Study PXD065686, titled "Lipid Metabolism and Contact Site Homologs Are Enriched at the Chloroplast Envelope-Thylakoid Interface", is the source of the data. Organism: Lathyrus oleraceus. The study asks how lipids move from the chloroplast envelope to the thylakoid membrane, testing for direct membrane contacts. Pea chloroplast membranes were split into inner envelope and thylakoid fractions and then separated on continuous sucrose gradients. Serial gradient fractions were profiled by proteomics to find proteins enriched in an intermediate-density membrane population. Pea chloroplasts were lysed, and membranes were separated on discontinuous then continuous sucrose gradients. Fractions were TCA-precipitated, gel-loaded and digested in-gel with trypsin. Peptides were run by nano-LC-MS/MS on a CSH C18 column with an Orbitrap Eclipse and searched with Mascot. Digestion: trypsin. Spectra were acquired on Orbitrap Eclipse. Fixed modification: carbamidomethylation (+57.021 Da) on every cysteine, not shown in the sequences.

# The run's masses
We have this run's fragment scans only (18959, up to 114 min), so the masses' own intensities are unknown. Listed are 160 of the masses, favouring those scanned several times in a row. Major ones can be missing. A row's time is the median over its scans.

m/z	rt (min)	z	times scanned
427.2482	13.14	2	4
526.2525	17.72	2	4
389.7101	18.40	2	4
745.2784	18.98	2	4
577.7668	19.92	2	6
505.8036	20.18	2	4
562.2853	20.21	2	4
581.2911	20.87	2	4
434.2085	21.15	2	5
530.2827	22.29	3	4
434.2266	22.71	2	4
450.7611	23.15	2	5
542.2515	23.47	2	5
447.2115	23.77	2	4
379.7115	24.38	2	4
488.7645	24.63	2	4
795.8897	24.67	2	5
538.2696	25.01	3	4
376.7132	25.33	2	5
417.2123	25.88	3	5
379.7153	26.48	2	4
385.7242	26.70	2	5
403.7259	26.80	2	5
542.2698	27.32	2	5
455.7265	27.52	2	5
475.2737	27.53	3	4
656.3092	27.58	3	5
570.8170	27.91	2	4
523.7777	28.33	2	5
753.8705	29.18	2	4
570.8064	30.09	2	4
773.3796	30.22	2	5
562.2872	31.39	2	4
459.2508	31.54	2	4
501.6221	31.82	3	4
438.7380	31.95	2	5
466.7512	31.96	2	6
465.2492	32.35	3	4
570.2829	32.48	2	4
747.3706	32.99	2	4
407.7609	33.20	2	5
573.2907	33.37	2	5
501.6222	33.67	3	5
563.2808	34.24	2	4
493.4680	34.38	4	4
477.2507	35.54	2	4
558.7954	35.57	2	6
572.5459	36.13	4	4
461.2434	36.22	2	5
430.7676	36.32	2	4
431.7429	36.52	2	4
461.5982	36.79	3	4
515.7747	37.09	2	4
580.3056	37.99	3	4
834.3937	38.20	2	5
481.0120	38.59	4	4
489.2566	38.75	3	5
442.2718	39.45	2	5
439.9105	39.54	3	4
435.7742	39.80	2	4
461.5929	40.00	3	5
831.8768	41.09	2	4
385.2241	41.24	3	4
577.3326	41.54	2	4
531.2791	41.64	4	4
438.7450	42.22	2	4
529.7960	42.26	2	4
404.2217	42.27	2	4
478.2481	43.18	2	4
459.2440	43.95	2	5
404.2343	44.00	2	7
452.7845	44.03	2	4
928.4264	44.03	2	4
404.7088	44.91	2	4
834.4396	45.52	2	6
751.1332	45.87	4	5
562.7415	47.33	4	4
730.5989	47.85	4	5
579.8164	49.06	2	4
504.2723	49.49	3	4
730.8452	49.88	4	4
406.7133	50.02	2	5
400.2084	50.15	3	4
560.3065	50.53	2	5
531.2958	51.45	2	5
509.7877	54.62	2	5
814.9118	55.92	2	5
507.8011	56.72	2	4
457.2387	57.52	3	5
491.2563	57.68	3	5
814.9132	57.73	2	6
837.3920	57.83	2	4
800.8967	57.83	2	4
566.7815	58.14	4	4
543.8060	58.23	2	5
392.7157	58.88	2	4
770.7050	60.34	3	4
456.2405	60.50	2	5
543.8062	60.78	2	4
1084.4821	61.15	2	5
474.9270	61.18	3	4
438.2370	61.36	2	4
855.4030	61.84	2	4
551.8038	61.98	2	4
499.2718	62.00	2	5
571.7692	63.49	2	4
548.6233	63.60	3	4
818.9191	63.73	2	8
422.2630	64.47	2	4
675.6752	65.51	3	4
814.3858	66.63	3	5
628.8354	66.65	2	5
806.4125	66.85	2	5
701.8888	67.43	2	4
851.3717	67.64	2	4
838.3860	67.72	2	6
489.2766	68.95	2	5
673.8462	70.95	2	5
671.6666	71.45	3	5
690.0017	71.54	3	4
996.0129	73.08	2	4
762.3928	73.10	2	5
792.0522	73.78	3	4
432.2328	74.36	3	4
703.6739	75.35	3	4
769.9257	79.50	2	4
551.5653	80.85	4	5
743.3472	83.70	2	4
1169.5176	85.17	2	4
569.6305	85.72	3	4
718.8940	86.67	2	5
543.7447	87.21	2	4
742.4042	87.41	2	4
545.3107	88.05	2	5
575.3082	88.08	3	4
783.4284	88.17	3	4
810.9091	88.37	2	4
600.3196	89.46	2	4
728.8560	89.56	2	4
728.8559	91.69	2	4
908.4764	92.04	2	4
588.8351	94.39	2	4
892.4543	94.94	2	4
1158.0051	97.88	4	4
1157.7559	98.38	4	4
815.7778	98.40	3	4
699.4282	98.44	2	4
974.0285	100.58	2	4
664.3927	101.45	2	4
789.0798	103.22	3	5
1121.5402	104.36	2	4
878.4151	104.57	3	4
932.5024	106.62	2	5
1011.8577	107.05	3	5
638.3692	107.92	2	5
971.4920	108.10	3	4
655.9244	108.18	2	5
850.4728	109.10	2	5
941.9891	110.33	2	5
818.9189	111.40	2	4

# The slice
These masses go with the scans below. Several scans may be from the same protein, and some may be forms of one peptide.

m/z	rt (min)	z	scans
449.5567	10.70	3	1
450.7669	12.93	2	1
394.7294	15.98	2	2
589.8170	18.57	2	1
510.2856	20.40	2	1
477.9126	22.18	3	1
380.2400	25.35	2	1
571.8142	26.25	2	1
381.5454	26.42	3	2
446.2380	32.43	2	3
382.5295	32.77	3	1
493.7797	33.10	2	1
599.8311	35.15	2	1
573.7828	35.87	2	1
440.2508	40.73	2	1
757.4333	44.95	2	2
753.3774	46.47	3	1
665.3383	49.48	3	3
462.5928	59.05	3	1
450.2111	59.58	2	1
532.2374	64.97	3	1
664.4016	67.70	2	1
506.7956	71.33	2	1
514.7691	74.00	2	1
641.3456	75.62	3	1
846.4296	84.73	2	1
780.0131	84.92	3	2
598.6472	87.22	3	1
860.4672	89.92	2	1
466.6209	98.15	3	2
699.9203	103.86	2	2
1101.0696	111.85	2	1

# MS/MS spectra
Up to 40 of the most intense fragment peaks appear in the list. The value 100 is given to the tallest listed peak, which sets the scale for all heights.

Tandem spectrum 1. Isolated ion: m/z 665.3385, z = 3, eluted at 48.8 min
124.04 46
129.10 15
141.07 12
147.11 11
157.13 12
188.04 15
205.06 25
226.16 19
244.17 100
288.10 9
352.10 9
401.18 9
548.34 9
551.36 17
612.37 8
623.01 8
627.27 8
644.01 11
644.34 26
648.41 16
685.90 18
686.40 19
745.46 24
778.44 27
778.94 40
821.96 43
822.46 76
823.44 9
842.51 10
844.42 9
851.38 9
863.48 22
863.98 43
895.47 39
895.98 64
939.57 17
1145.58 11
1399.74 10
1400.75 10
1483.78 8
Best hit: GM[Oxidation]M[Oxidation]SGQFQRPPPPPPLPK
Estimated probability: 99%
Protein: Protein hhl1 (KIW84_052824, A0A9D4WT78)
Fragment matches: 147.11 [y1] | 244.17 [y2] | 551.36 [y5] | 648.41 [y6] | 745.46 [y7] | 842.51 [y8] | 939.57 [y9] | 548.34 [y10^2] | 612.37 [y11^2] | 685.90 [y12^2] | 778.44 [y14^2] | 821.96 [y15^2] | 895.47 [y16^2] | 205.06 [b2] | 352.10 [b3] | 129.10 [y1-18] | 226.16 [y2-18] | 863.48 [y16-64^2] | 141.07 [b2-64] | 288.10 [b3-64] | 644.01 [p-64^3] | 686.40 [y12^2 isotope] | 778.94 [y14^2 isotope] | 822.46 [y15^2 isotope] | 863.98 [y16-64^2 isotope] | 895.98 [y16^2 isotope]

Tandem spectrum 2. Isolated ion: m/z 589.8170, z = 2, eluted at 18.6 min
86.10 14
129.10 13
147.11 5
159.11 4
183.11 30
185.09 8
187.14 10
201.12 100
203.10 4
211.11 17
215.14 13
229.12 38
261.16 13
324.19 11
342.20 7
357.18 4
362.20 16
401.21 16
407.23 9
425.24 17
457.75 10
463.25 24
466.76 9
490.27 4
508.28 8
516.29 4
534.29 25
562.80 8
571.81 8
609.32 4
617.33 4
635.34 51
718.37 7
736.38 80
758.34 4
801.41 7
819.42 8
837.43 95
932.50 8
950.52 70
Best hit: EVLTTTATTNK
Estimated probability: 99%
Protein: ALBINO3-like protein 1 (KIW84_052808, A0A9D4WQV0)
Fragment matches: 147.11 [y1] | 261.16 [y2] | 362.20 [y3] | 463.25 [y4] | 534.29 [y5] | 635.34 [y6] | 736.38 [y7] | 837.43 [y8] | 950.52 [y9] | 229.12 [b2] | 342.20 [b3] | 129.10 [y1-18] | 617.33 [y6-18] | 718.37 [y7-18] | 819.42 [y8-18] | 932.50 [y9-18] | 466.76 [y9-18^2] | 211.11 [b2-18] | 324.19 [b3-18] | 425.24 [b4-18] | 201.12 [a2] | 185.09 [TT-18 internal] | 187.14 [LT-28 internal] | 203.10 [TT internal] | 215.14 [LT internal] | 86.10 [imm L/I]

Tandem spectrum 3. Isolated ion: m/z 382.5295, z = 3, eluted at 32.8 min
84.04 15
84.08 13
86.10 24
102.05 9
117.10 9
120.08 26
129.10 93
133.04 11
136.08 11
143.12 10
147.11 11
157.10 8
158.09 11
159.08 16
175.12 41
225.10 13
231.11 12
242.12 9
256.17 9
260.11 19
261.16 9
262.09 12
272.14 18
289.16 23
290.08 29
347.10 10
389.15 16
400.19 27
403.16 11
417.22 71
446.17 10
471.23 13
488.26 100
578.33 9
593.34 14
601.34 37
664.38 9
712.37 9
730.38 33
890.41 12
Best hit: GVVCELAQNR
Estimated probability: 99%
Protein: Protein TIC110, chloroplastic (TIC110, O24303)
Fragment matches: 175.12 [y1] | 289.16 [y2] | 417.22 [y3] | 488.26 [y4] | 601.34 [y5] | 730.38 [y6] | 890.41 [y7] | 157.10 [b2] | 256.17 [b3] | 158.09 [y1-17] | 272.14 [y2-17] | 400.19 [y3-17] | 471.23 [y4-17] | 712.37 [y6-18] | 129.10 [a2] | 260.11 [VC internal] | 262.09 [CE-28 internal] | 290.08 [CE internal] | 389.15 [VCE internal] | 403.16 [CEL internal] | 84.04 [imm E-18] | 86.10 [imm L/I] | 102.05 [imm E] | 133.04 [imm C(cam)]

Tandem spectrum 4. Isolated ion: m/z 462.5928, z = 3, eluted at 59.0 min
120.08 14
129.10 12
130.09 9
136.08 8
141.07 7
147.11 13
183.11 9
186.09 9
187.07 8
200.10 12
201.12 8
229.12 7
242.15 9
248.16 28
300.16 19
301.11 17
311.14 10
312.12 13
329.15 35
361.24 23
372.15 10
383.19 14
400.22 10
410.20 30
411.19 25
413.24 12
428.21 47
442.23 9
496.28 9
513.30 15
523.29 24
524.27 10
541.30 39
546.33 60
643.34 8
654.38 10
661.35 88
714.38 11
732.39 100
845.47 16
Best hit: QAEVLLADGQLTK
Estimated probability: 70%
Alternatives: QAEVILADGQLTK (30%)
These differ only by I and L, which have the same mass.
Protein: Protein TIC110, chloroplastic (TIC110, O24303)
Fragment matches, taking the likeliest candidate: 147.11 [y1] | 248.16 [y2] | 361.24 [y3] | 546.33 [y5] | 661.35 [y6] | 732.39 [y7] | 845.47 [y8] | 200.10 [b2] | 329.15 [b3] | 428.21 [b4] | 541.30 [b5] | 654.38 [b6] | 129.10 [y1-18] | 130.09 [y1-17] | 643.34 [y6-18] | 714.38 [y7-18] | 311.14 [b3-18] | 312.12 [b3-17] | 410.20 [b4-18] | 411.19 [b4-17] | 523.29 [b5-18] | 524.27 [b5-17] | 400.22 [a4] | 513.30 [a5] | 186.09 [GQ internal] | 187.07 [AD internal] | 201.12 [EV-28 internal] | 229.12 [EV internal] | 242.15 [QL internal] | 300.16 [AEV internal] | 301.11 [DGQ internal] | 372.15 [ADGQ internal] | 413.24 [AEVL internal]

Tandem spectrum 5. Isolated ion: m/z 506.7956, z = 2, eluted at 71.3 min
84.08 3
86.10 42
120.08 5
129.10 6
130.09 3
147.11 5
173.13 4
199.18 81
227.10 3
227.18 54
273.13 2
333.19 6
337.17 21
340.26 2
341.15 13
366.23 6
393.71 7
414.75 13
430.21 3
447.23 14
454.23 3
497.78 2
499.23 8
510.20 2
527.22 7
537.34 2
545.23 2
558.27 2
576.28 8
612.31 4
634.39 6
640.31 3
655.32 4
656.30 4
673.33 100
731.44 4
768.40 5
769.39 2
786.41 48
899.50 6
Best hit: LLLPENWK
Estimated probability: 99%
Protein: Phytoene dehydrogenase (KIW84_052927, A0A9D4WQ12)
Fragment matches: 147.11 [y1] | 333.19 [y2] | 447.23 [y3] | 576.28 [y4] | 673.33 [y5] | 337.17 [y5^2] | 786.41 [y6] | 393.71 [y6^2] | 899.50 [y7] | 227.18 [b2] | 340.26 [b3] | 129.10 [y1-18] | 130.09 [y1-17] | 430.21 [y3-17] | 558.27 [y4-18] | 655.32 [y5-18] | 656.30 [y5-17] | 768.40 [y6-18] | 769.39 [y6-17] | 199.18 [a2] | 497.78 [p-18^2] | 227.10 [PE internal] | 341.15 [PEN internal] | 454.23 [LPEN internal] | 527.22 [PENW internal] | 84.08 [imm K-17] | 86.10 [imm L/I]

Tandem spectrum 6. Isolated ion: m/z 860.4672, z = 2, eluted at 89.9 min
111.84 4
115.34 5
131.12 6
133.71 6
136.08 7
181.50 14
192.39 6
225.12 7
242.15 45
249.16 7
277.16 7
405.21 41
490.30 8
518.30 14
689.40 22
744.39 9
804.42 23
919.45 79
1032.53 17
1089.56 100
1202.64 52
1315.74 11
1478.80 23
Best hit: LQYLLGIN[Deamidated]DSTAAALR
Estimated probability: 99%
Protein: Protein TIC110, chloroplastic (TIC110, O24303)
Fragment matches: 689.40 [y7] | 804.42 [y8] | 919.45 [y9] | 1032.53 [y10] | 1089.56 [y11] | 1202.64 [y12] | 242.15 [b2] | 405.21 [b3] | 518.30 [b4] | 225.12 [b2-17] | 490.30 [a4] | 249.16 [YL-28 internal] | 277.16 [YL internal] | 136.08 [imm Y]

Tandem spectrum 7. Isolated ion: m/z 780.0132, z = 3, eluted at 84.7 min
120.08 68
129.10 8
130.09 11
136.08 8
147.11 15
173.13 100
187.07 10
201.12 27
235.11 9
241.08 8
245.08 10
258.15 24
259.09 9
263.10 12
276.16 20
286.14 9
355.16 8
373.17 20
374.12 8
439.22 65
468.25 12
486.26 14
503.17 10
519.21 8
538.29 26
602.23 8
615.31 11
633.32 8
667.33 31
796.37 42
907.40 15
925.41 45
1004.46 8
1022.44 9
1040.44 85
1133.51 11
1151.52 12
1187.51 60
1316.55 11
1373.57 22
Best hit: TVGDIFSSGTGEFDEEEVYEK
Estimated probability: 99%
Protein: Protein TIC110, chloroplastic (TIC110, O24303)
Fragment matches: 147.11 [y1] | 276.16 [y2] | 439.22 [y3] | 538.29 [y4] | 667.33 [y5] | 796.37 [y6] | 925.41 [y7] | 1040.44 [y8] | 1187.51 [y9] | 1316.55 [y10] | 1373.57 [y11] | 201.12 [b2] | 258.15 [b3] | 373.17 [b4] | 486.26 [b5] | 633.32 [b6] | 1151.52 [b12] | 129.10 [y1-18] | 130.09 [y1-17] | 907.40 [y7-18] | 355.16 [b4-18] | 468.25 [b5-18] | 615.31 [b6-18] | 1133.51 [b12-18] | 173.13 [a2] | 187.07 [GE internal] | 235.11 [FS internal] | 241.08 [EE-18 internal] | 245.08 [DE internal] | 259.09 [EE internal] | 263.10 [FD internal] | 286.14 [GDI internal] | 503.17 [DEEE internal] | 120.08 [imm F] | 136.08 [imm Y]

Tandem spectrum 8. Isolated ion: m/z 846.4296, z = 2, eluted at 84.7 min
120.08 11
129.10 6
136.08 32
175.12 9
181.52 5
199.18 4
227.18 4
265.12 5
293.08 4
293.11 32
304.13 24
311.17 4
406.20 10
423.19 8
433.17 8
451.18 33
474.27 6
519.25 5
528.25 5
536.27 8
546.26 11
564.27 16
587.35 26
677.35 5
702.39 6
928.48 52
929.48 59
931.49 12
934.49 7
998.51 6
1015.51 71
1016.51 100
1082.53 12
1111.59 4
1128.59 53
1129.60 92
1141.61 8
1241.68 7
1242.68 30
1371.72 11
Best hit: GTYEIISPEDIGLER
Estimated probability: 99%
Protein: 2-isopropylmalate synthase (KIW84_066511, A0A9D5ABN5)
Fragment matches: 175.12 [y1] | 474.27 [y4] | 587.35 [y5] | 928.48 [y8] | 1015.51 [y9] | 1128.59 [y10] | 1241.68 [y11] | 451.18 [b4] | 564.27 [b5] | 677.35 [b6] | 304.13 [b3-18] | 433.17 [b4-18] | 546.26 [b5-18] | 423.19 [a4] | 536.27 [a5] | 199.18 [II-28 internal] | 227.18 [II internal] | 265.12 [TY internal] | 293.11 [YE internal] | 406.20 [YEI internal] | 136.08 [imm Y] | 929.48 [y8 isotope]

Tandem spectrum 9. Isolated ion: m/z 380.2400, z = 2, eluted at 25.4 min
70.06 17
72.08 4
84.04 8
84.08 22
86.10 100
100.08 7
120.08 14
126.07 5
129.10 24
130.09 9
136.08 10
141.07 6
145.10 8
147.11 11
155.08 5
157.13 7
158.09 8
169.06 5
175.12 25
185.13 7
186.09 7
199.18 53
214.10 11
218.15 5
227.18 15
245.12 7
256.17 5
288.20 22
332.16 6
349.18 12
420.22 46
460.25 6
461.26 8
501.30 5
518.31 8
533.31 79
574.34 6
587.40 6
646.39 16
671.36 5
Best hit: LLIASSR
Estimated probability: 99%
Protein: Thioesterase domain-containing protein (KIW84_010385, A0A9D4YPH5)
Fragment matches: 175.12 [y1] | 349.18 [y3] | 420.22 [y4] | 533.31 [y5] | 646.39 [y6] | 227.18 [b2] | 158.09 [y1-17] | 245.12 [y2-17] | 332.16 [y3-17] | 199.18 [a2] | 157.13 [IA-28 internal] | 185.13 [IA internal] | 86.10 [imm L/I]

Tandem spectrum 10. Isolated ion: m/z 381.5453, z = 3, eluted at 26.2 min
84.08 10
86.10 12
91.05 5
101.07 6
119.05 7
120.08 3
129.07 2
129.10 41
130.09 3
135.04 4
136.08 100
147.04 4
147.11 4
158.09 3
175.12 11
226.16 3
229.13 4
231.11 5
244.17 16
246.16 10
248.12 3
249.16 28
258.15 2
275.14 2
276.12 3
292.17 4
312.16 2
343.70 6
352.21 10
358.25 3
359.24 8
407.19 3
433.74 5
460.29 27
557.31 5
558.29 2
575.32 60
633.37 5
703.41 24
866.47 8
Best hit: YIYKDTLAR
Estimated probability: 99%
Protein: Protein hhl1 (KIW84_052824, A0A9D4WT78)
Fragment matches: 175.12 [y1] | 246.16 [y2] | 359.24 [y3] | 460.29 [y4] | 575.32 [y5] | 703.41 [y6] | 352.21 [y6^2] | 866.47 [y7] | 433.74 [y7^2] | 158.09 [y1-17] | 229.13 [y2-17] | 557.31 [y5-18] | 558.29 [y5-17] | 343.70 [y6-17^2] | 249.16 [a2] | 292.17 [YK internal] | 407.19 [YKD internal] | 84.08 [imm K-17] | 86.10 [imm L/I] | 136.08 [imm Y]

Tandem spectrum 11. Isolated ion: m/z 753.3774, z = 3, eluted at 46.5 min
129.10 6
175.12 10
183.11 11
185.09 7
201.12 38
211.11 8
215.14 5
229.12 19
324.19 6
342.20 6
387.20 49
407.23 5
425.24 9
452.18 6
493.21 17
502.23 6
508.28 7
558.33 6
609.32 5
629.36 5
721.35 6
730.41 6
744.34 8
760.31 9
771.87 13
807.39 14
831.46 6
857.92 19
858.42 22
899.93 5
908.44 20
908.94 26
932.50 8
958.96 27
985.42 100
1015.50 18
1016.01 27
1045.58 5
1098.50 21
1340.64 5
Compared with scan 2, this peptide measures about 1079.49 Da heavier. Shared peaks include scan 2's b2 and b3. Moved by the same mass: that scan's y2 to 1340.64 (y11 here).
Best hit: EVLTTTATTNKLPQEEDPDR
Estimated probability: 99%
Protein: ALBINO3-like protein 1 (KIW84_052808, A0A9D4WQV0)
Fragment matches: 175.12 [y1] | 387.20 [y3] | 502.23 [y4] | 760.31 [y6] | 985.42 [y8] | 493.21 [y8^2] | 1098.50 [y9] | 1340.64 [y11] | 721.35 [y12^2] | 771.87 [y13^2] | 807.39 [y14^2] | 857.92 [y15^2] | 908.44 [y16^2] | 958.96 [y17^2] | 1015.50 [y18^2] | 229.12 [b2] | 342.20 [b3] | 899.93 [y16-17^2] | 211.11 [b2-18] | 324.19 [b3-18] | 425.24 [b4-18] | 201.12 [a2] | 215.14 [LT internal] | 858.42 [y15^2 isotope] | 908.94 [y16^2 isotope] | 1016.01 [y18^2 isotope]

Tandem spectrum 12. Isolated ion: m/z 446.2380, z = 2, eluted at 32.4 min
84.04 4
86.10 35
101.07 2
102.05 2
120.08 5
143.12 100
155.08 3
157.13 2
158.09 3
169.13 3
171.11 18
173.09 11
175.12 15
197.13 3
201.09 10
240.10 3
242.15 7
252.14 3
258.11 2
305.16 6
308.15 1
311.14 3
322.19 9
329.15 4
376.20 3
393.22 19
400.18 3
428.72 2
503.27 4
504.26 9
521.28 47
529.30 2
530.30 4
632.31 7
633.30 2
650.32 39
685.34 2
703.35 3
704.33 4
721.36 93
Best hit: GLAEQAFR
Estimated probability: 99%
Protein: Protein TIC110, chloroplastic (TIC110, O24303)
Fragment matches: 175.12 [y1] | 322.19 [y2] | 393.22 [y3] | 521.28 [y4] | 650.32 [y5] | 721.36 [y6] | 171.11 [b2] | 242.15 [b3] | 158.09 [y1-17] | 305.16 [y2-17] | 376.20 [y3-17] | 503.27 [y4-18] | 504.26 [y4-17] | 632.31 [y5-18] | 633.30 [y5-17] | 703.35 [y6-18] | 704.33 [y6-17] | 143.12 [a2] | 173.09 [AE-28 internal] | 201.09 [AE internal] | 240.10 [EQ-18 internal] | 258.11 [EQ internal] | 311.14 [AEQ-18 internal] | 329.15 [AEQ internal] | 400.18 [AEQA internal] | 84.04 [imm E-18] | 86.10 [imm L/I] | 101.07 [imm Q] | 102.05 [imm E] | 120.08 [imm F]

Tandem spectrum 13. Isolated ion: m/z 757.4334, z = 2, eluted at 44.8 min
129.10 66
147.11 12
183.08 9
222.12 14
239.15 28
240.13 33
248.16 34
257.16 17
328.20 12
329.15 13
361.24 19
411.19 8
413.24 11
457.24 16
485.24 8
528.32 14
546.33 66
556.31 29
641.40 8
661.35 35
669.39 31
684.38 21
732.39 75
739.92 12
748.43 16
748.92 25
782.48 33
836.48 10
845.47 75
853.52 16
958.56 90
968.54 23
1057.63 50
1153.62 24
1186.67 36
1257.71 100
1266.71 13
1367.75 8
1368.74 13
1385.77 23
Best hit: KQAEVLLADGQLTK
Estimated probability: 99%
Protein: Protein TIC110, chloroplastic (TIC110, O24303)
Fragment matches: 147.11 [y1] | 248.16 [y2] | 361.24 [y3] | 546.33 [y5] | 661.35 [y6] | 732.39 [y7] | 845.47 [y8] | 958.56 [y9] | 1057.63 [y10] | 1186.67 [y11] | 1257.71 [y12] | 1385.77 [y13] | 257.16 [b2] | 328.20 [b3] | 457.24 [b4] | 556.31 [b5] | 669.39 [b6] | 782.48 [b7] | 853.52 [b8] | 968.54 [b9] | 1153.62 [b11] | 1266.71 [b12] | 1367.75 [b13] | 684.38 [b13^2] | 129.10 [y1-18] | 528.32 [y5-18] | 1368.74 [y13-17] | 239.15 [b2-18] | 240.13 [b2-17] | 641.40 [a6] | 748.43 [p-18^2] | 748.92 [p-17^2] | 329.15 [QAE internal] | 413.24 [AEVL internal]

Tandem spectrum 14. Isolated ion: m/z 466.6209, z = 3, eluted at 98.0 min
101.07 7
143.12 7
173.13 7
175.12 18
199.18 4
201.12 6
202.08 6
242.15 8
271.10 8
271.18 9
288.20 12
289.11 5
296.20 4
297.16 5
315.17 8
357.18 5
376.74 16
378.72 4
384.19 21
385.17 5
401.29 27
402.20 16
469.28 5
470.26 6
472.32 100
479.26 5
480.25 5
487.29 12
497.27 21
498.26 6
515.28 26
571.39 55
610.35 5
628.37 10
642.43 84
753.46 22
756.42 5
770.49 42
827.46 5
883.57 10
Best hit: LSNSLIQAVALLR
Estimated probability: 99%
Protein: Protein TIC110, chloroplastic (TIC110, O24303)
Fragment matches: 175.12 [y1] | 288.20 [y2] | 401.29 [y3] | 472.32 [y4] | 571.39 [y5] | 642.43 [y6] | 770.49 [y7] | 883.57 [y8] | 201.12 [b2] | 315.17 [b3] | 402.20 [b4] | 515.28 [b5] | 628.37 [b6] | 756.42 [b7] | 827.46 [b8] | 271.18 [y2-17] | 753.46 [y7-17] | 297.16 [b3-18] | 384.19 [b4-18] | 385.17 [b4-17] | 497.27 [b5-18] | 498.26 [b5-17] | 610.35 [b6-18] | 173.13 [a2] | 487.29 [a5] | 202.08 [SN internal] | 242.15 [IQ internal] | 271.10 [SNS-18 internal] | 289.11 [SNS internal] | 101.07 [imm Q]

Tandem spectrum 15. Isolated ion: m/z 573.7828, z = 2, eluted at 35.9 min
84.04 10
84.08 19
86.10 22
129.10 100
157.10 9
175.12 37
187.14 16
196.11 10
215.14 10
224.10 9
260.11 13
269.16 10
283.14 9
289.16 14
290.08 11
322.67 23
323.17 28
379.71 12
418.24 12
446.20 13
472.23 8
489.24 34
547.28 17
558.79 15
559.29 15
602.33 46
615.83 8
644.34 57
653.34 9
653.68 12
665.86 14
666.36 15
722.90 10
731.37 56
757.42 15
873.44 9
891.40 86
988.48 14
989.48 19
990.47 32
Relative to scan 3, the neutral mass is about 0.98 Da heavier. The peaks in common include that scan's b2, y1 and y2. Moved by the same mass: scan 3's y4 to 489.24, y5 to 602.33, y6 to 731.37, y7 to 891.40.
Best hit: GVVCELAQ[Deamidated]NR
Estimated probability: 70%
Alternatives: GVVCELAQN[Deamidated]R (25%)
Positional isomers that this scan does not fully resolve.
Protein: Protein TIC110, chloroplastic (TIC110, O24303)
Fragment matches, taking the likeliest candidate: 175.12 [y1] | 289.16 [y2] | 489.24 [y4] | 602.33 [y5] | 731.37 [y6] | 891.40 [y7] | 446.20 [y7^2] | 990.47 [y8] | 157.10 [b2] | 129.10 [a2] | 260.11 [VC internal] | 290.08 [CE internal] | 84.04 [imm E-18] | 86.10 [imm L/I]

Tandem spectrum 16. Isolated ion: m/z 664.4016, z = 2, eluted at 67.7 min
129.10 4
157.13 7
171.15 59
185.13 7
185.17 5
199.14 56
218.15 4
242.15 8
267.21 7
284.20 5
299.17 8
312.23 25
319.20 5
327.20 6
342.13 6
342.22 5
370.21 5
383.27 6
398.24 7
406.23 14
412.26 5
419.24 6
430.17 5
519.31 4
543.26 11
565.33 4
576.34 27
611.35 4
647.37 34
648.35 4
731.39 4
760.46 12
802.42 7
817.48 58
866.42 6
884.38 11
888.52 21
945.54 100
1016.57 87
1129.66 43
Best hit: VVIAGAGLAGLSTAK
Estimated probability: 99%
Protein: Phytoene dehydrogenase (KIW84_052927, A0A9D4WQ12)
Fragment matches: 218.15 [y2] | 319.20 [y3] | 406.23 [y4] | 519.31 [y5] | 576.34 [y6] | 647.37 [y7] | 760.46 [y8] | 817.48 [y9] | 888.52 [y10] | 945.54 [y11] | 1016.57 [y12] | 1129.66 [y13] | 565.33 [y13^2] | 199.14 [b2] | 312.23 [b3] | 383.27 [b4] | 129.10 [y1-18] | 171.15 [a2] | 157.13 [IA-28 internal] | 185.13 [IA internal] | 242.15 [IAG internal] | 284.20 [VIA internal] | 299.17 [GAGL internal]

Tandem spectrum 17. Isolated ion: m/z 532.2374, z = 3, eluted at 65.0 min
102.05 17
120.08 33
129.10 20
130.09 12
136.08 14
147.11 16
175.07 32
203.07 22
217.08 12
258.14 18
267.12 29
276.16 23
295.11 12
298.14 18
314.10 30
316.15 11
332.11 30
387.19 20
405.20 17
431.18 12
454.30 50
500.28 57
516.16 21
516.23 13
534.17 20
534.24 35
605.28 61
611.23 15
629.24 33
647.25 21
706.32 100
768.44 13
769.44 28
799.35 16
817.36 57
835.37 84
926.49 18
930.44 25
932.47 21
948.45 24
Best hit: DSEDSLLETAEEEK
Estimated probability: 99%
Protein: Protein TIC110, chloroplastic (TIC110, O24303)
Fragment matches: 147.11 [y1] | 276.16 [y2] | 405.20 [y3] | 534.24 [y4] | 605.28 [y5] | 706.32 [y6] | 835.37 [y7] | 948.45 [y8] | 203.07 [b2] | 332.11 [b3] | 534.17 [b5] | 647.25 [b6] | 129.10 [y1-18] | 130.09 [y1-17] | 258.14 [y2-18] | 387.19 [y3-18] | 516.23 [y4-18] | 817.36 [y7-18] | 930.44 [y8-18] | 314.10 [b3-18] | 516.16 [b5-18] | 629.24 [b6-18] | 175.07 [a2] | 217.08 [SE internal] | 298.14 [DSL-18 internal] | 316.15 [DSL internal] | 431.18 [ETAE internal] | 102.05 [imm E]

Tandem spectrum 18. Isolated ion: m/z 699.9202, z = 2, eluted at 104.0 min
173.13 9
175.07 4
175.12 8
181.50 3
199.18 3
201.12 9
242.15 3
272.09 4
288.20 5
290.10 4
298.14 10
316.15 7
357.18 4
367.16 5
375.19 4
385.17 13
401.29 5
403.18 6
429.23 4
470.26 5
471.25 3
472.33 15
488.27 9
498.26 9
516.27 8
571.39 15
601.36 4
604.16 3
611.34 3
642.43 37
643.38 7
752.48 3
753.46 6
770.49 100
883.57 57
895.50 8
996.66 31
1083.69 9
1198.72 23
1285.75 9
Compared with scan 14, this peptide measures about 0.98 Da heavier. Recurring here: scan 14's y1, y2, y3, y4, y5, y6, y7 and y8. Shifted by that mass: that scan's b3 to 316.15, b4 to 403.18, b5 to 516.27.
Best hit: LSN[Deamidated]SLIQAVALLR
Estimated probability: 99%
Protein: Protein TIC110, chloroplastic (TIC110, O24303)
Fragment matches: 175.12 [y1] | 288.20 [y2] | 401.29 [y3] | 472.33 [y4] | 571.39 [y5] | 642.43 [y6] | 770.49 [y7] | 883.57 [y8] | 996.66 [y9] | 1083.69 [y10] | 1198.72 [y11] | 1285.75 [y12] | 643.38 [y12^2] | 201.12 [b2] | 316.15 [b3] | 403.18 [b4] | 516.27 [b5] | 753.46 [y7-17] | 298.14 [b3-18] | 385.17 [b4-18] | 498.26 [b5-18] | 611.34 [b6-18] | 173.13 [a2] | 375.19 [a4] | 488.27 [a5] | 242.15 [IQ internal] | 272.09 [SN[Deamidated]S-18 internal] | 290.10 [SN[Deamidated]S internal] | 429.23 [N[Deamidated]SLI internal]

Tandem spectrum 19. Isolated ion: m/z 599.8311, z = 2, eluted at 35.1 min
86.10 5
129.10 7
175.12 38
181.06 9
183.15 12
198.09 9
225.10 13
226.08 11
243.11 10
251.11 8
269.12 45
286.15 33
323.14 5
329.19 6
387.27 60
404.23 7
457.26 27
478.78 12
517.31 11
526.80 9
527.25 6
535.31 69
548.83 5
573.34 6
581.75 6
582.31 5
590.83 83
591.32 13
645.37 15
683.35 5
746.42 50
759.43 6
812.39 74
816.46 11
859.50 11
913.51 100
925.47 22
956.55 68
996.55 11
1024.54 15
Best hit: ERPGSVADLVR
Estimated probability: 99%
Protein: Sister chromatid cohesion protein 1 (KIW84_050274, A0A9D4WI47)
Fragment matches: 175.12 [y1] | 387.27 [y3] | 573.34 [y5] | 759.43 [y7] | 816.46 [y8] | 913.51 [y9] | 457.26 [y9^2] | 535.31 [y10^2] | 286.15 [b2] | 812.39 [b8] | 925.47 [b9] | 1024.54 [b10] | 526.80 [y10-17^2] | 269.12 [b2-17] | 996.55 [a10] | 590.83 [p-18^2] | 591.32 [p-17^2] | 527.25 [PGSVAD internal] | 86.10 [imm L/I]

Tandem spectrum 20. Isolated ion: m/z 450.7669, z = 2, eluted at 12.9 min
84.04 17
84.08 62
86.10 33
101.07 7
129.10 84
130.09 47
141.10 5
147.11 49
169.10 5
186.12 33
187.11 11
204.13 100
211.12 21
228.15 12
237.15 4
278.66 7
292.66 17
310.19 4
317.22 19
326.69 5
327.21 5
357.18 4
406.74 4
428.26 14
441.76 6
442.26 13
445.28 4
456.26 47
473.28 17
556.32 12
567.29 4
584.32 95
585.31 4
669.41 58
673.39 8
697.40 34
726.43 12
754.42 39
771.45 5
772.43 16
Best hit: ARVEQLGK
Estimated probability: 99%
Protein: Protein TIC110, chloroplastic (TIC110, O24303)
Fragment matches: 147.11 [y1] | 204.13 [y2] | 317.22 [y3] | 445.28 [y4] | 673.39 [y6] | 228.15 [b2] | 327.21 [b3] | 456.26 [b4] | 584.32 [b5] | 292.66 [b5^2] | 697.40 [b6] | 754.42 [b7] | 129.10 [y1-18] | 130.09 [y1-17] | 186.12 [y2-18] | 187.11 [y2-17] | 406.74 [y7-17^2] | 211.12 [b2-17] | 310.19 [b3-17] | 567.29 [b5-17] | 556.32 [a5] | 669.41 [a6] | 726.43 [a7] | 441.76 [p-18^2] | 442.26 [p-17^2] | 357.18 [VEQ internal] | 84.04 [imm E-18] | 84.08 [imm K-17] | 86.10 [imm L/I] | 101.07 [imm Q]

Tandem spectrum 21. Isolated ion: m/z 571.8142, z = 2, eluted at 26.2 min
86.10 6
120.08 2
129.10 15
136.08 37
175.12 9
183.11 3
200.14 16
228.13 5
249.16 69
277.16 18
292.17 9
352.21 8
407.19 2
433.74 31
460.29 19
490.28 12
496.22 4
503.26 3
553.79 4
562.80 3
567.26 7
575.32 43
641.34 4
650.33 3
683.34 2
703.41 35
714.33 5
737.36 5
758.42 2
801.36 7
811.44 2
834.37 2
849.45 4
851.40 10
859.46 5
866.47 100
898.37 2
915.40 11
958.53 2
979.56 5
The same neutral mass as scan 10, at another charge and at about the same time. Recurring here: that scan's y1, y4, y5, y6, y6^2, y7 and y7^2.
Best hit: YIYKDTLAR
Estimated probability: 99%
Protein: Protein hhl1 (KIW84_052824, A0A9D4WT78)
Fragment matches: 175.12 [y1] | 460.29 [y4] | 575.32 [y5] | 703.41 [y6] | 352.21 [y6^2] | 866.47 [y7] | 433.74 [y7^2] | 979.56 [y8] | 490.28 [y8^2] | 277.16 [b2] | 683.34 [b5] | 849.45 [y7-17] | 249.16 [a2] | 292.17 [YK internal] | 407.19 [YKD internal] | 86.10 [imm L/I] | 136.08 [imm Y]

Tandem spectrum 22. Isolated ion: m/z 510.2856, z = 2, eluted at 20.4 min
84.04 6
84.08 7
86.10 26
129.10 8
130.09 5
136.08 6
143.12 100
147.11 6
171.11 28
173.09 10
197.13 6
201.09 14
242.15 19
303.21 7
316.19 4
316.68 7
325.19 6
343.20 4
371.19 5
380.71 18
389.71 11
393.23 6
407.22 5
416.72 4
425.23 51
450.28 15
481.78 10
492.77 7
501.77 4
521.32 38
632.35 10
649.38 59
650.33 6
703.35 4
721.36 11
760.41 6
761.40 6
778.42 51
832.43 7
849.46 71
Relative to scan 12, this peptide measures about 128.10 Da heavier. Recurring here: that scan's b2 and b3. Moved by the same mass: scan 12's y1 to 303.21 (y2 here), y2 to 450.28 (y3 here), y3 to 521.32 (y4 here), y4 to 649.38 (y5 here), y5 to 778.42 (y6 here).
Best hit: GLAEQAFRK
Estimated probability: 99%
Protein: Protein TIC110, chloroplastic (TIC110, O24303)
Fragment matches: 147.11 [y1] | 303.21 [y2] | 450.28 [y3] | 521.32 [y4] | 649.38 [y5] | 325.19 [y5^2] | 778.42 [y6] | 389.71 [y6^2] | 849.46 [y7] | 425.23 [y7^2] | 481.78 [y8^2] | 171.11 [b2] | 242.15 [b3] | 371.19 [b4] | 129.10 [y1-18] | 130.09 [y1-17] | 632.35 [y5-17] | 316.68 [y5-17^2] | 760.41 [y6-18] | 761.40 [y6-17] | 380.71 [y6-18^2] | 832.43 [y7-17] | 416.72 [y7-17^2] | 143.12 [a2] | 343.20 [a4] | 501.77 [p-17^2] | 173.09 [AE-28 internal] | 201.09 [AE internal] | 84.04 [imm E-18] | 84.08 [imm K-17] | 86.10 [imm L/I]

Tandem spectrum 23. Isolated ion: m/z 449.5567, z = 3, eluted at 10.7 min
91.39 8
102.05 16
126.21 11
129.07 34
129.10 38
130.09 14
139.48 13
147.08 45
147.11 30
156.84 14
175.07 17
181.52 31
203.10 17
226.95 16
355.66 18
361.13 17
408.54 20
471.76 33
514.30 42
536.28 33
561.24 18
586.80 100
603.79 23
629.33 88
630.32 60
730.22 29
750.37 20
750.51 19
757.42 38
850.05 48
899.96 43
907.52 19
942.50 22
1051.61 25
Best hit: SSTENAKN[Deamidated]GGGPVK
Estimated probability: 99%
Protein: Allyl alcohol dehydrogenase-like protein (KIW84_025105, A0A9D4YIK9)
Fragment matches: 147.11 [y1] | 514.30 [y6] | 629.33 [y7] | 757.42 [y8] | 942.50 [y10] | 471.76 [y10^2] | 536.28 [y11^2] | 586.80 [y12^2] | 630.32 [y13^2] | 175.07 [b2] | 129.10 [y1-18] | 130.09 [y1-17] | 147.08 [a2] | 102.05 [imm E]

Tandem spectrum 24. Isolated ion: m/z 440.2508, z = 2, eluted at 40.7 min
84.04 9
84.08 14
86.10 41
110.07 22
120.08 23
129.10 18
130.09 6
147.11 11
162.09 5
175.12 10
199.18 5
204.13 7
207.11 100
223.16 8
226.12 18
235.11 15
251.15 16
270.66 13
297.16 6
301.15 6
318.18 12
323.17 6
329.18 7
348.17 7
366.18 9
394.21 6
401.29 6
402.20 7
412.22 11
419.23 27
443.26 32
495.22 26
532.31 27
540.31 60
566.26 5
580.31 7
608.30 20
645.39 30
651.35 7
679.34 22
Best hit: SFLLTNGK
Estimated probability: 99%
Protein: Phytoene dehydrogenase (KIW84_052927, A0A9D4WQ12)
Fragment matches: 147.11 [y1] | 204.13 [y2] | 318.18 [y3] | 419.23 [y4] | 532.31 [y5] | 645.39 [y6] | 235.11 [b2] | 129.10 [y1-18] | 130.09 [y1-17] | 301.15 [y3-17] | 402.20 [y4-17] | 443.26 [b4-18] | 207.11 [a2] | 329.18 [LTN internal] | 84.08 [imm K-17] | 86.10 [imm L/I] | 120.08 [imm F]
Probably mixed in: HLDELAVPPQAK (3+), giving 251.15 [b2] | 366.18 [b3] | 495.22 [b4] | 540.31 [y5] | 608.30 [b5] | 679.34 [b6]

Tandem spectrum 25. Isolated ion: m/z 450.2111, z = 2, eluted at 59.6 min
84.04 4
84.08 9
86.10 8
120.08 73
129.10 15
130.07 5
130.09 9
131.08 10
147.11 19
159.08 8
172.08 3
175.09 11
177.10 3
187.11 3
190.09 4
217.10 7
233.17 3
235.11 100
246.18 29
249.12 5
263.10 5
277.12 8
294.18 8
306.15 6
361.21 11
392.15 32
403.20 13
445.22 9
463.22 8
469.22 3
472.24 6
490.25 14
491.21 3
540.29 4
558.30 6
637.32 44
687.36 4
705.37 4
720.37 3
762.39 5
Best hit: DFFEDVK
Estimated probability: 99%
Protein: Protein hhl1 (KIW84_052824, A0A9D4WT78)
Fragment matches: 147.11 [y1] | 246.18 [y2] | 361.21 [y3] | 490.25 [y4] | 637.32 [y5] | 263.10 [b2] | 129.10 [y1-18] | 130.09 [y1-17] | 472.24 [y4-18] | 235.11 [a2] | 249.12 [FE-28 internal] | 277.12 [FE internal] | 392.15 [FED internal] | 491.21 [FEDV internal] | 84.04 [imm E-18] | 84.08 [imm K-17] | 120.08 [imm F]

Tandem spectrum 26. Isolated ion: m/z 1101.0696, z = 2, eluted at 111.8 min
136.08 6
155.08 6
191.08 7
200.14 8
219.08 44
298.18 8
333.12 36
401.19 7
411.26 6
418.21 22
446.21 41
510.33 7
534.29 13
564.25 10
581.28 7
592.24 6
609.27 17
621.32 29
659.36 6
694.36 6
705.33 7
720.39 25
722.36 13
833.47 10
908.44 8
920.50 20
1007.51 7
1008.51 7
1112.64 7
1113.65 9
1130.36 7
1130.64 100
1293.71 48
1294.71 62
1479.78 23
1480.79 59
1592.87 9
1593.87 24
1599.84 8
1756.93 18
Best hit: M[Oxidation]ANIYLWYPLSIVSGGTTAK
Estimated probability: 99%
Protein: Protein hhl1 (KIW84_052824, A0A9D4WT78)
Fragment matches: 534.29 [y6] | 621.32 [y7] | 720.39 [y8] | 833.47 [y9] | 920.50 [y10] | 1130.64 [y12] | 1293.71 [y13] | 1479.78 [y14] | 1592.87 [y15] | 219.08 [b2] | 333.12 [b3] | 446.21 [b4] | 609.27 [b5] | 722.36 [b6] | 908.44 [b7] | 200.14 [y2-18] | 1112.64 [y12-18] | 155.08 [b2-64] | 592.24 [b5-17] | 705.33 [b6-17] | 191.08 [a2] | 418.21 [a4] | 581.28 [a5] | 694.36 [a6] | 298.18 [PLS internal] | 411.26 [PLSI internal] | 510.33 [PLSIV internal] | 136.08 [imm Y] | 1113.65 [y12-18 isotope] | 1294.71 [y13 isotope]

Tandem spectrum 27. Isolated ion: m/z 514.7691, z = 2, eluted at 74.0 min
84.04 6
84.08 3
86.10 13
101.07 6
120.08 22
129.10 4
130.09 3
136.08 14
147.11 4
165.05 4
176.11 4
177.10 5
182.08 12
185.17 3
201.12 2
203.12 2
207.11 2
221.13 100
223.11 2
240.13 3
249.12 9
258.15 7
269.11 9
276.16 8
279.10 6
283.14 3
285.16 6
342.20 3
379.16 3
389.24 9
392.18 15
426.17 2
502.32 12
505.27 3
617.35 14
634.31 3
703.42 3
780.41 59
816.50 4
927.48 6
Best hit: TFYDLLEK
Estimated probability: 99%
Protein: CP12 domain-containing protein (KIW84_064411, A0A9D4WA57)
Fragment matches: 147.11 [y1] | 276.16 [y2] | 389.24 [y3] | 502.32 [y4] | 617.35 [y5] | 780.41 [y6] | 927.48 [y7] | 249.12 [b2] | 129.10 [y1-18] | 130.09 [y1-17] | 258.15 [y2-18] | 221.13 [a2] | 279.10 [YD internal] | 342.20 [DLL internal] | 392.18 [YDL internal] | 426.17 [FYD internal] | 505.27 [YDLL internal] | 84.04 [imm E-18] | 84.08 [imm K-17] | 86.10 [imm L/I] | 120.08 [imm F] | 136.08 [imm Y]

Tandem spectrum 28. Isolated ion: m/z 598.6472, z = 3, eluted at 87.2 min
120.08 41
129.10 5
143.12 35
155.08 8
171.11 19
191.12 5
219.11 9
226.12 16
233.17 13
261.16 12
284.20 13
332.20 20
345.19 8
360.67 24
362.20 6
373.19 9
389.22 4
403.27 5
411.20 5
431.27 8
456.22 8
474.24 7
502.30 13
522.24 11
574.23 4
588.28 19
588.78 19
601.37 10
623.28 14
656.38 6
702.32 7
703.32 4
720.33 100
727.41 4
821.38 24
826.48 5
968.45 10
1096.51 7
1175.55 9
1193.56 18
Best hit: AVLFAVPGAFTPTCSQK
Estimated probability: 99%
Protein: Glutaredoxin-dependent peroxiredoxin (KIW84_031438, A0A9D5AXF8)
Fragment matches: 362.20 [y3] | 522.24 [y4] | 623.28 [y5] | 720.33 [y6] | 360.67 [y6^2] | 821.38 [y7] | 411.20 [y7^2] | 968.45 [y8] | 1096.51 [y10] | 1193.56 [y11] | 171.11 [b2] | 284.20 [b3] | 431.27 [b4] | 502.30 [b5] | 601.37 [b6] | 826.48 [b9] | 129.10 [y1-18] | 702.32 [y6-18] | 1175.55 [y11-18] | 588.28 [y11-18^2] | 143.12 [a2] | 403.27 [a4] | 155.08 [PG internal] | 191.12 [FA-28 internal] | 219.11 [FA internal] | 226.12 [PGA internal] | 233.17 [LF-28 internal] | 261.16 [LF internal] | 332.20 [LFA internal] | 373.19 [PGAF internal] | 474.24 [PGAFT internal] | 574.23 [PTCSQ internal] | 120.08 [imm F] | 588.78 [y11-18^2 isotope]

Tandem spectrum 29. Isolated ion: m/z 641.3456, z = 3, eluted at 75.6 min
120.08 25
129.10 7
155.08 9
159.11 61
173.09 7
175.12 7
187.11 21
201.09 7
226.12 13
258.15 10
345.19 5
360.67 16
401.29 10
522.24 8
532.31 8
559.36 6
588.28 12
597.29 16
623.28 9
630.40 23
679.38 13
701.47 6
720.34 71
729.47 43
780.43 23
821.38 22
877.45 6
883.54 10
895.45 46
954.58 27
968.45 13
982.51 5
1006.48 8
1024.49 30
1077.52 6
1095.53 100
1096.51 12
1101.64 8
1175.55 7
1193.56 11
Relative to scan 28, this peptide measures about 128.10 Da heavier. Recurring here: scan 28's y4, y5, y6, y6^2, y7, y8, y10 and y11. Shifted by that mass: that scan's b4 to 559.36 (b5 here), b5 to 630.40 (b6 here), b6 to 729.47 (b7 here), b9 to 954.58 (b10 here).
Best hit: KAVLFAVPGAFTPTCSQK
Estimated probability: 99%
Protein: Glutaredoxin-dependent peroxiredoxin (KIW84_031438, A0A9D5AXF8)
Fragment matches: 522.24 [y4] | 623.28 [y5] | 720.34 [y6] | 360.67 [y6^2] | 821.38 [y7] | 968.45 [y8] | 1096.51 [y10] | 1193.56 [y11] | 597.29 [y11^2] | 559.36 [b5] | 630.40 [b6] | 729.47 [b7] | 883.54 [b9] | 954.58 [b10] | 1101.64 [b11] | 129.10 [y1-18] | 258.15 [y2-17] | 173.09 [y3-17^2] | 1175.55 [y11-18] | 588.28 [y11-18^2] | 701.47 [a7] | 155.08 [PG internal] | 226.12 [PGA internal] | 120.08 [imm F]

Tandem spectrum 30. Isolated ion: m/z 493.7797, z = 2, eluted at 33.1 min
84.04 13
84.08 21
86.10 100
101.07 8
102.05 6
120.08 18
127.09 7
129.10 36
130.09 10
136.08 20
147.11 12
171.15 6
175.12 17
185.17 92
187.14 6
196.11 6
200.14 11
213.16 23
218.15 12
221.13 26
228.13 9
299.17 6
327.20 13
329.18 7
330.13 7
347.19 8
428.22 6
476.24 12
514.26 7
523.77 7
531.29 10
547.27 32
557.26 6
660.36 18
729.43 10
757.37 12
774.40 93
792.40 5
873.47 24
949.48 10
Best hit: IVNLAEEAK
Estimated probability: 99%
Protein: Mitochondrial adenine nucleotide transporter adnt1 (KIW84_045422, A0A9D4XN50)
Fragment matches: 147.11 [y1] | 218.15 [y2] | 347.19 [y3] | 476.24 [y4] | 547.27 [y5] | 660.36 [y6] | 774.40 [y7] | 873.47 [y8] | 213.16 [b2] | 327.20 [b3] | 129.10 [y1-18] | 130.09 [y1-17] | 200.14 [y2-18] | 329.18 [y3-18] | 757.37 [y7-17] | 185.17 [a2] | 228.13 [NL internal] | 299.17 [NLA internal] | 330.13 [AEE internal] | 428.22 [NLAE internal] | 84.04 [imm E-18] | 84.08 [imm K-17] | 86.10 [imm L/I] | 102.05 [imm E]

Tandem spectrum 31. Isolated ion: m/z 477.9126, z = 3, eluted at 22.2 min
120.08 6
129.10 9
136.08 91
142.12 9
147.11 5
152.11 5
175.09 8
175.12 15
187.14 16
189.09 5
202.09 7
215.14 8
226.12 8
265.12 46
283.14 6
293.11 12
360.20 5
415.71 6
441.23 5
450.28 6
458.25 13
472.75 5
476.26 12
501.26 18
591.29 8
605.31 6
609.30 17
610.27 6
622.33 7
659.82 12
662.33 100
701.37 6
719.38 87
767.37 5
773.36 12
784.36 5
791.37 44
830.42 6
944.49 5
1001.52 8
Best hit: LTSEGPQPGDRFK
Estimated probability: 99%
Protein: ALBINO3-like protein 1 (KIW84_052808, A0A9D4WQV0)
Fragment matches: 147.11 [y1] | 450.28 [y3] | 622.33 [y5] | 719.38 [y6] | 360.20 [y6^2] | 944.49 [y8] | 472.75 [y8^2] | 1001.52 [y9] | 501.26 [y9^2] | 609.30 [y11^2] | 659.82 [y12^2] | 215.14 [b2] | 129.10 [y1-18] | 605.31 [y5-17] | 701.37 [y6-18] | 830.42 [y7-17] | 415.71 [y7-17^2] | 187.14 [a2] | 283.14 [GPQ internal] | 120.08 [imm F]

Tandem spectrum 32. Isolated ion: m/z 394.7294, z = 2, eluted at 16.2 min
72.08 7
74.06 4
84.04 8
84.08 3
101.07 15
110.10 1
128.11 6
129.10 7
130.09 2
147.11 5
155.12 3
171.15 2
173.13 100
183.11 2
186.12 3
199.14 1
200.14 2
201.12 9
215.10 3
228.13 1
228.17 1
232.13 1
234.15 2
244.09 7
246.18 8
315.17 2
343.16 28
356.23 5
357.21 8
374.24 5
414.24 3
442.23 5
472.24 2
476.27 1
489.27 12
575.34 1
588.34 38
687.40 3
Best hit: TVVDQVK
Estimated probability: 99%
Protein: Protein hhl1 (KIW84_052824, A0A9D4WT78)
Fragment matches: 147.11 [y1] | 246.18 [y2] | 374.24 [y3] | 489.27 [y4] | 588.34 [y5] | 687.40 [y6] | 201.12 [b2] | 129.10 [y1-18] | 130.09 [y1-17] | 228.17 [y2-18] | 356.23 [y3-18] | 357.21 [y3-17] | 472.24 [y4-17] | 183.11 [b2-18] | 74.06 [a1] | 173.13 [a2] | 171.15 [VV-28 internal] | 199.14 [VV internal] | 200.14 [QV-28 internal] | 215.10 [VD internal] | 228.13 [QV internal] | 244.09 [DQ internal] | 343.16 [VDQ internal] | 442.23 [VVDQ internal] | 72.08 [imm V] | 84.04 [imm Q-17] | 84.08 [imm K-17] | 101.07 [imm Q]

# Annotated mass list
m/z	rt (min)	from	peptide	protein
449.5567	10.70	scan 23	SSTENAKN[Deamidated]GGGPVK	Allyl alcohol dehydrogenase-like protein (A0A9D4YIK9)
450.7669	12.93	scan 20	ARVEQLGK	TIC110
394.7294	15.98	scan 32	TVVDQVK	Protein hhl1 (A0A9D4WT78)
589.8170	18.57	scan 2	EVLTTTATTNK	ALBINO3-like protein 1 (A0A9D4WQV0)
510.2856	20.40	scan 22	GLAEQAFRK	TIC110
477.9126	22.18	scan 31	LTSEGPQPGDRFK	ALBINO3-like protein 1 (A0A9D4WQV0)
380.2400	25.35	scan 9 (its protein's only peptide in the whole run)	LLIASSR	Thioesterase domain-containing protein (A0A9D4YPH5) (rests on one peptide)
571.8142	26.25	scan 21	YIYKDTLAR	Protein hhl1 (A0A9D4WT78)
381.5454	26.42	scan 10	YIYKDTLAR	Protein hhl1 (A0A9D4WT78)
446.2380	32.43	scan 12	GLAEQAFR	TIC110
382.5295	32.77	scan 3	GVVCELAQNR	TIC110
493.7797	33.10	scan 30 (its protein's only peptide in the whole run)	IVNLAEEAK	Mitochondrial adenine nucleotide transporter adnt1 (A0A9D4XN50) (rests on one peptide)
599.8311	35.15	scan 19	ERPGSVADLVR	Sister chromatid cohesion protein 1 (A0A9D4WI47)
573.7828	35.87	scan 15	GVVCELAQ[Deamidated]NR (site uncertain)	TIC110
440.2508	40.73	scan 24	SFLLTNGK	Phytoene dehydrogenase (A0A9D4WQ12)
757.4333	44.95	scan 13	KQAEVLLADGQLTK	TIC110
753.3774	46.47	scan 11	EVLTTTATTNKLPQEEDPDR	ALBINO3-like protein 1 (A0A9D4WQV0)
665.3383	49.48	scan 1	GM[Oxidation]M[Oxidation]SGQFQRPPPPPPLPK	Protein hhl1 (A0A9D4WT78)
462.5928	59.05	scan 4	QAEVLLADGQLTK (I or L uncertain)	TIC110
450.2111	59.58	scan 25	DFFEDVK	Protein hhl1 (A0A9D4WT78)
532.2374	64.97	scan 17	DSEDSLLETAEEEK	TIC110
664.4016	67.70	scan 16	VVIAGAGLAGLSTAK	Phytoene dehydrogenase (A0A9D4WQ12)
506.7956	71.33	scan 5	LLLPENWK	Phytoene dehydrogenase (A0A9D4WQ12)
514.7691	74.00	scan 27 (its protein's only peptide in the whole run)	TFYDLLEK	CP12 domain-containing protein (A0A9D4WA57) (rests on one peptide)
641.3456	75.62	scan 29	KAVLFAVPGAFTPTCSQK	Glutaredoxin-dependent peroxiredoxin (A0A9D5AXF8)
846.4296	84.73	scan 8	GTYEIISPEDIGLER	2-isopropylmalate synthase (A0A9D5ABN5)
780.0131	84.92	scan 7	TVGDIFSSGTGEFDEEEVYEK	TIC110
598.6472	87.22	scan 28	AVLFAVPGAFTPTCSQK	Glutaredoxin-dependent peroxiredoxin (A0A9D5AXF8)
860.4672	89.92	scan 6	LQYLLGIN[Deamidated]DSTAAALR	TIC110
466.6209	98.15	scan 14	LSNSLIQAVALLR	TIC110
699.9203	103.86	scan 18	LSN[Deamidated]SLIQAVALLR	TIC110
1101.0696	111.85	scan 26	M[Oxidation]ANIYLWYPLSIVSGGTTAK	Protein hhl1 (A0A9D4WT78)

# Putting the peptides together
- Scans 1, 10, 21, 25, 26 and 32: 5 peptides of Protein hhl1 (KIW84_052824, A0A9D4WT78). These scans cover residues 57-74, 89-108, 121-129 and 191-204 of its 237 residues.
- Scans 2, 11 and 31: 3 peptides of ALBINO3-like protein 1 (KIW84_052808, A0A9D4WQV0). These scans cover residues 390-402 and 508-527 of its 531 residues.
- Scans 3, 4, 6, 7, 12, 13, 14, 15, 17, 18, 20 and 22: 10 peptides of Protein TIC110, chloroplastic (TIC110, O24303). These scans cover residues 757-786, 854-874, 888-910 and 964-993 of its 996 residues.
- Scans 5, 16 and 24: 3 peptides of Phytoene dehydrogenase (KIW84_052927, A0A9D4WQ12). These scans cover residues 113-127, 361-368 and 386-393 of its 582 residues.
- Scans 28 and 29: 2 peptides of Glutaredoxin-dependent peroxiredoxin (KIW84_031438, A0A9D5AXF8). These scans cover residues 90-107 of its 217 residues.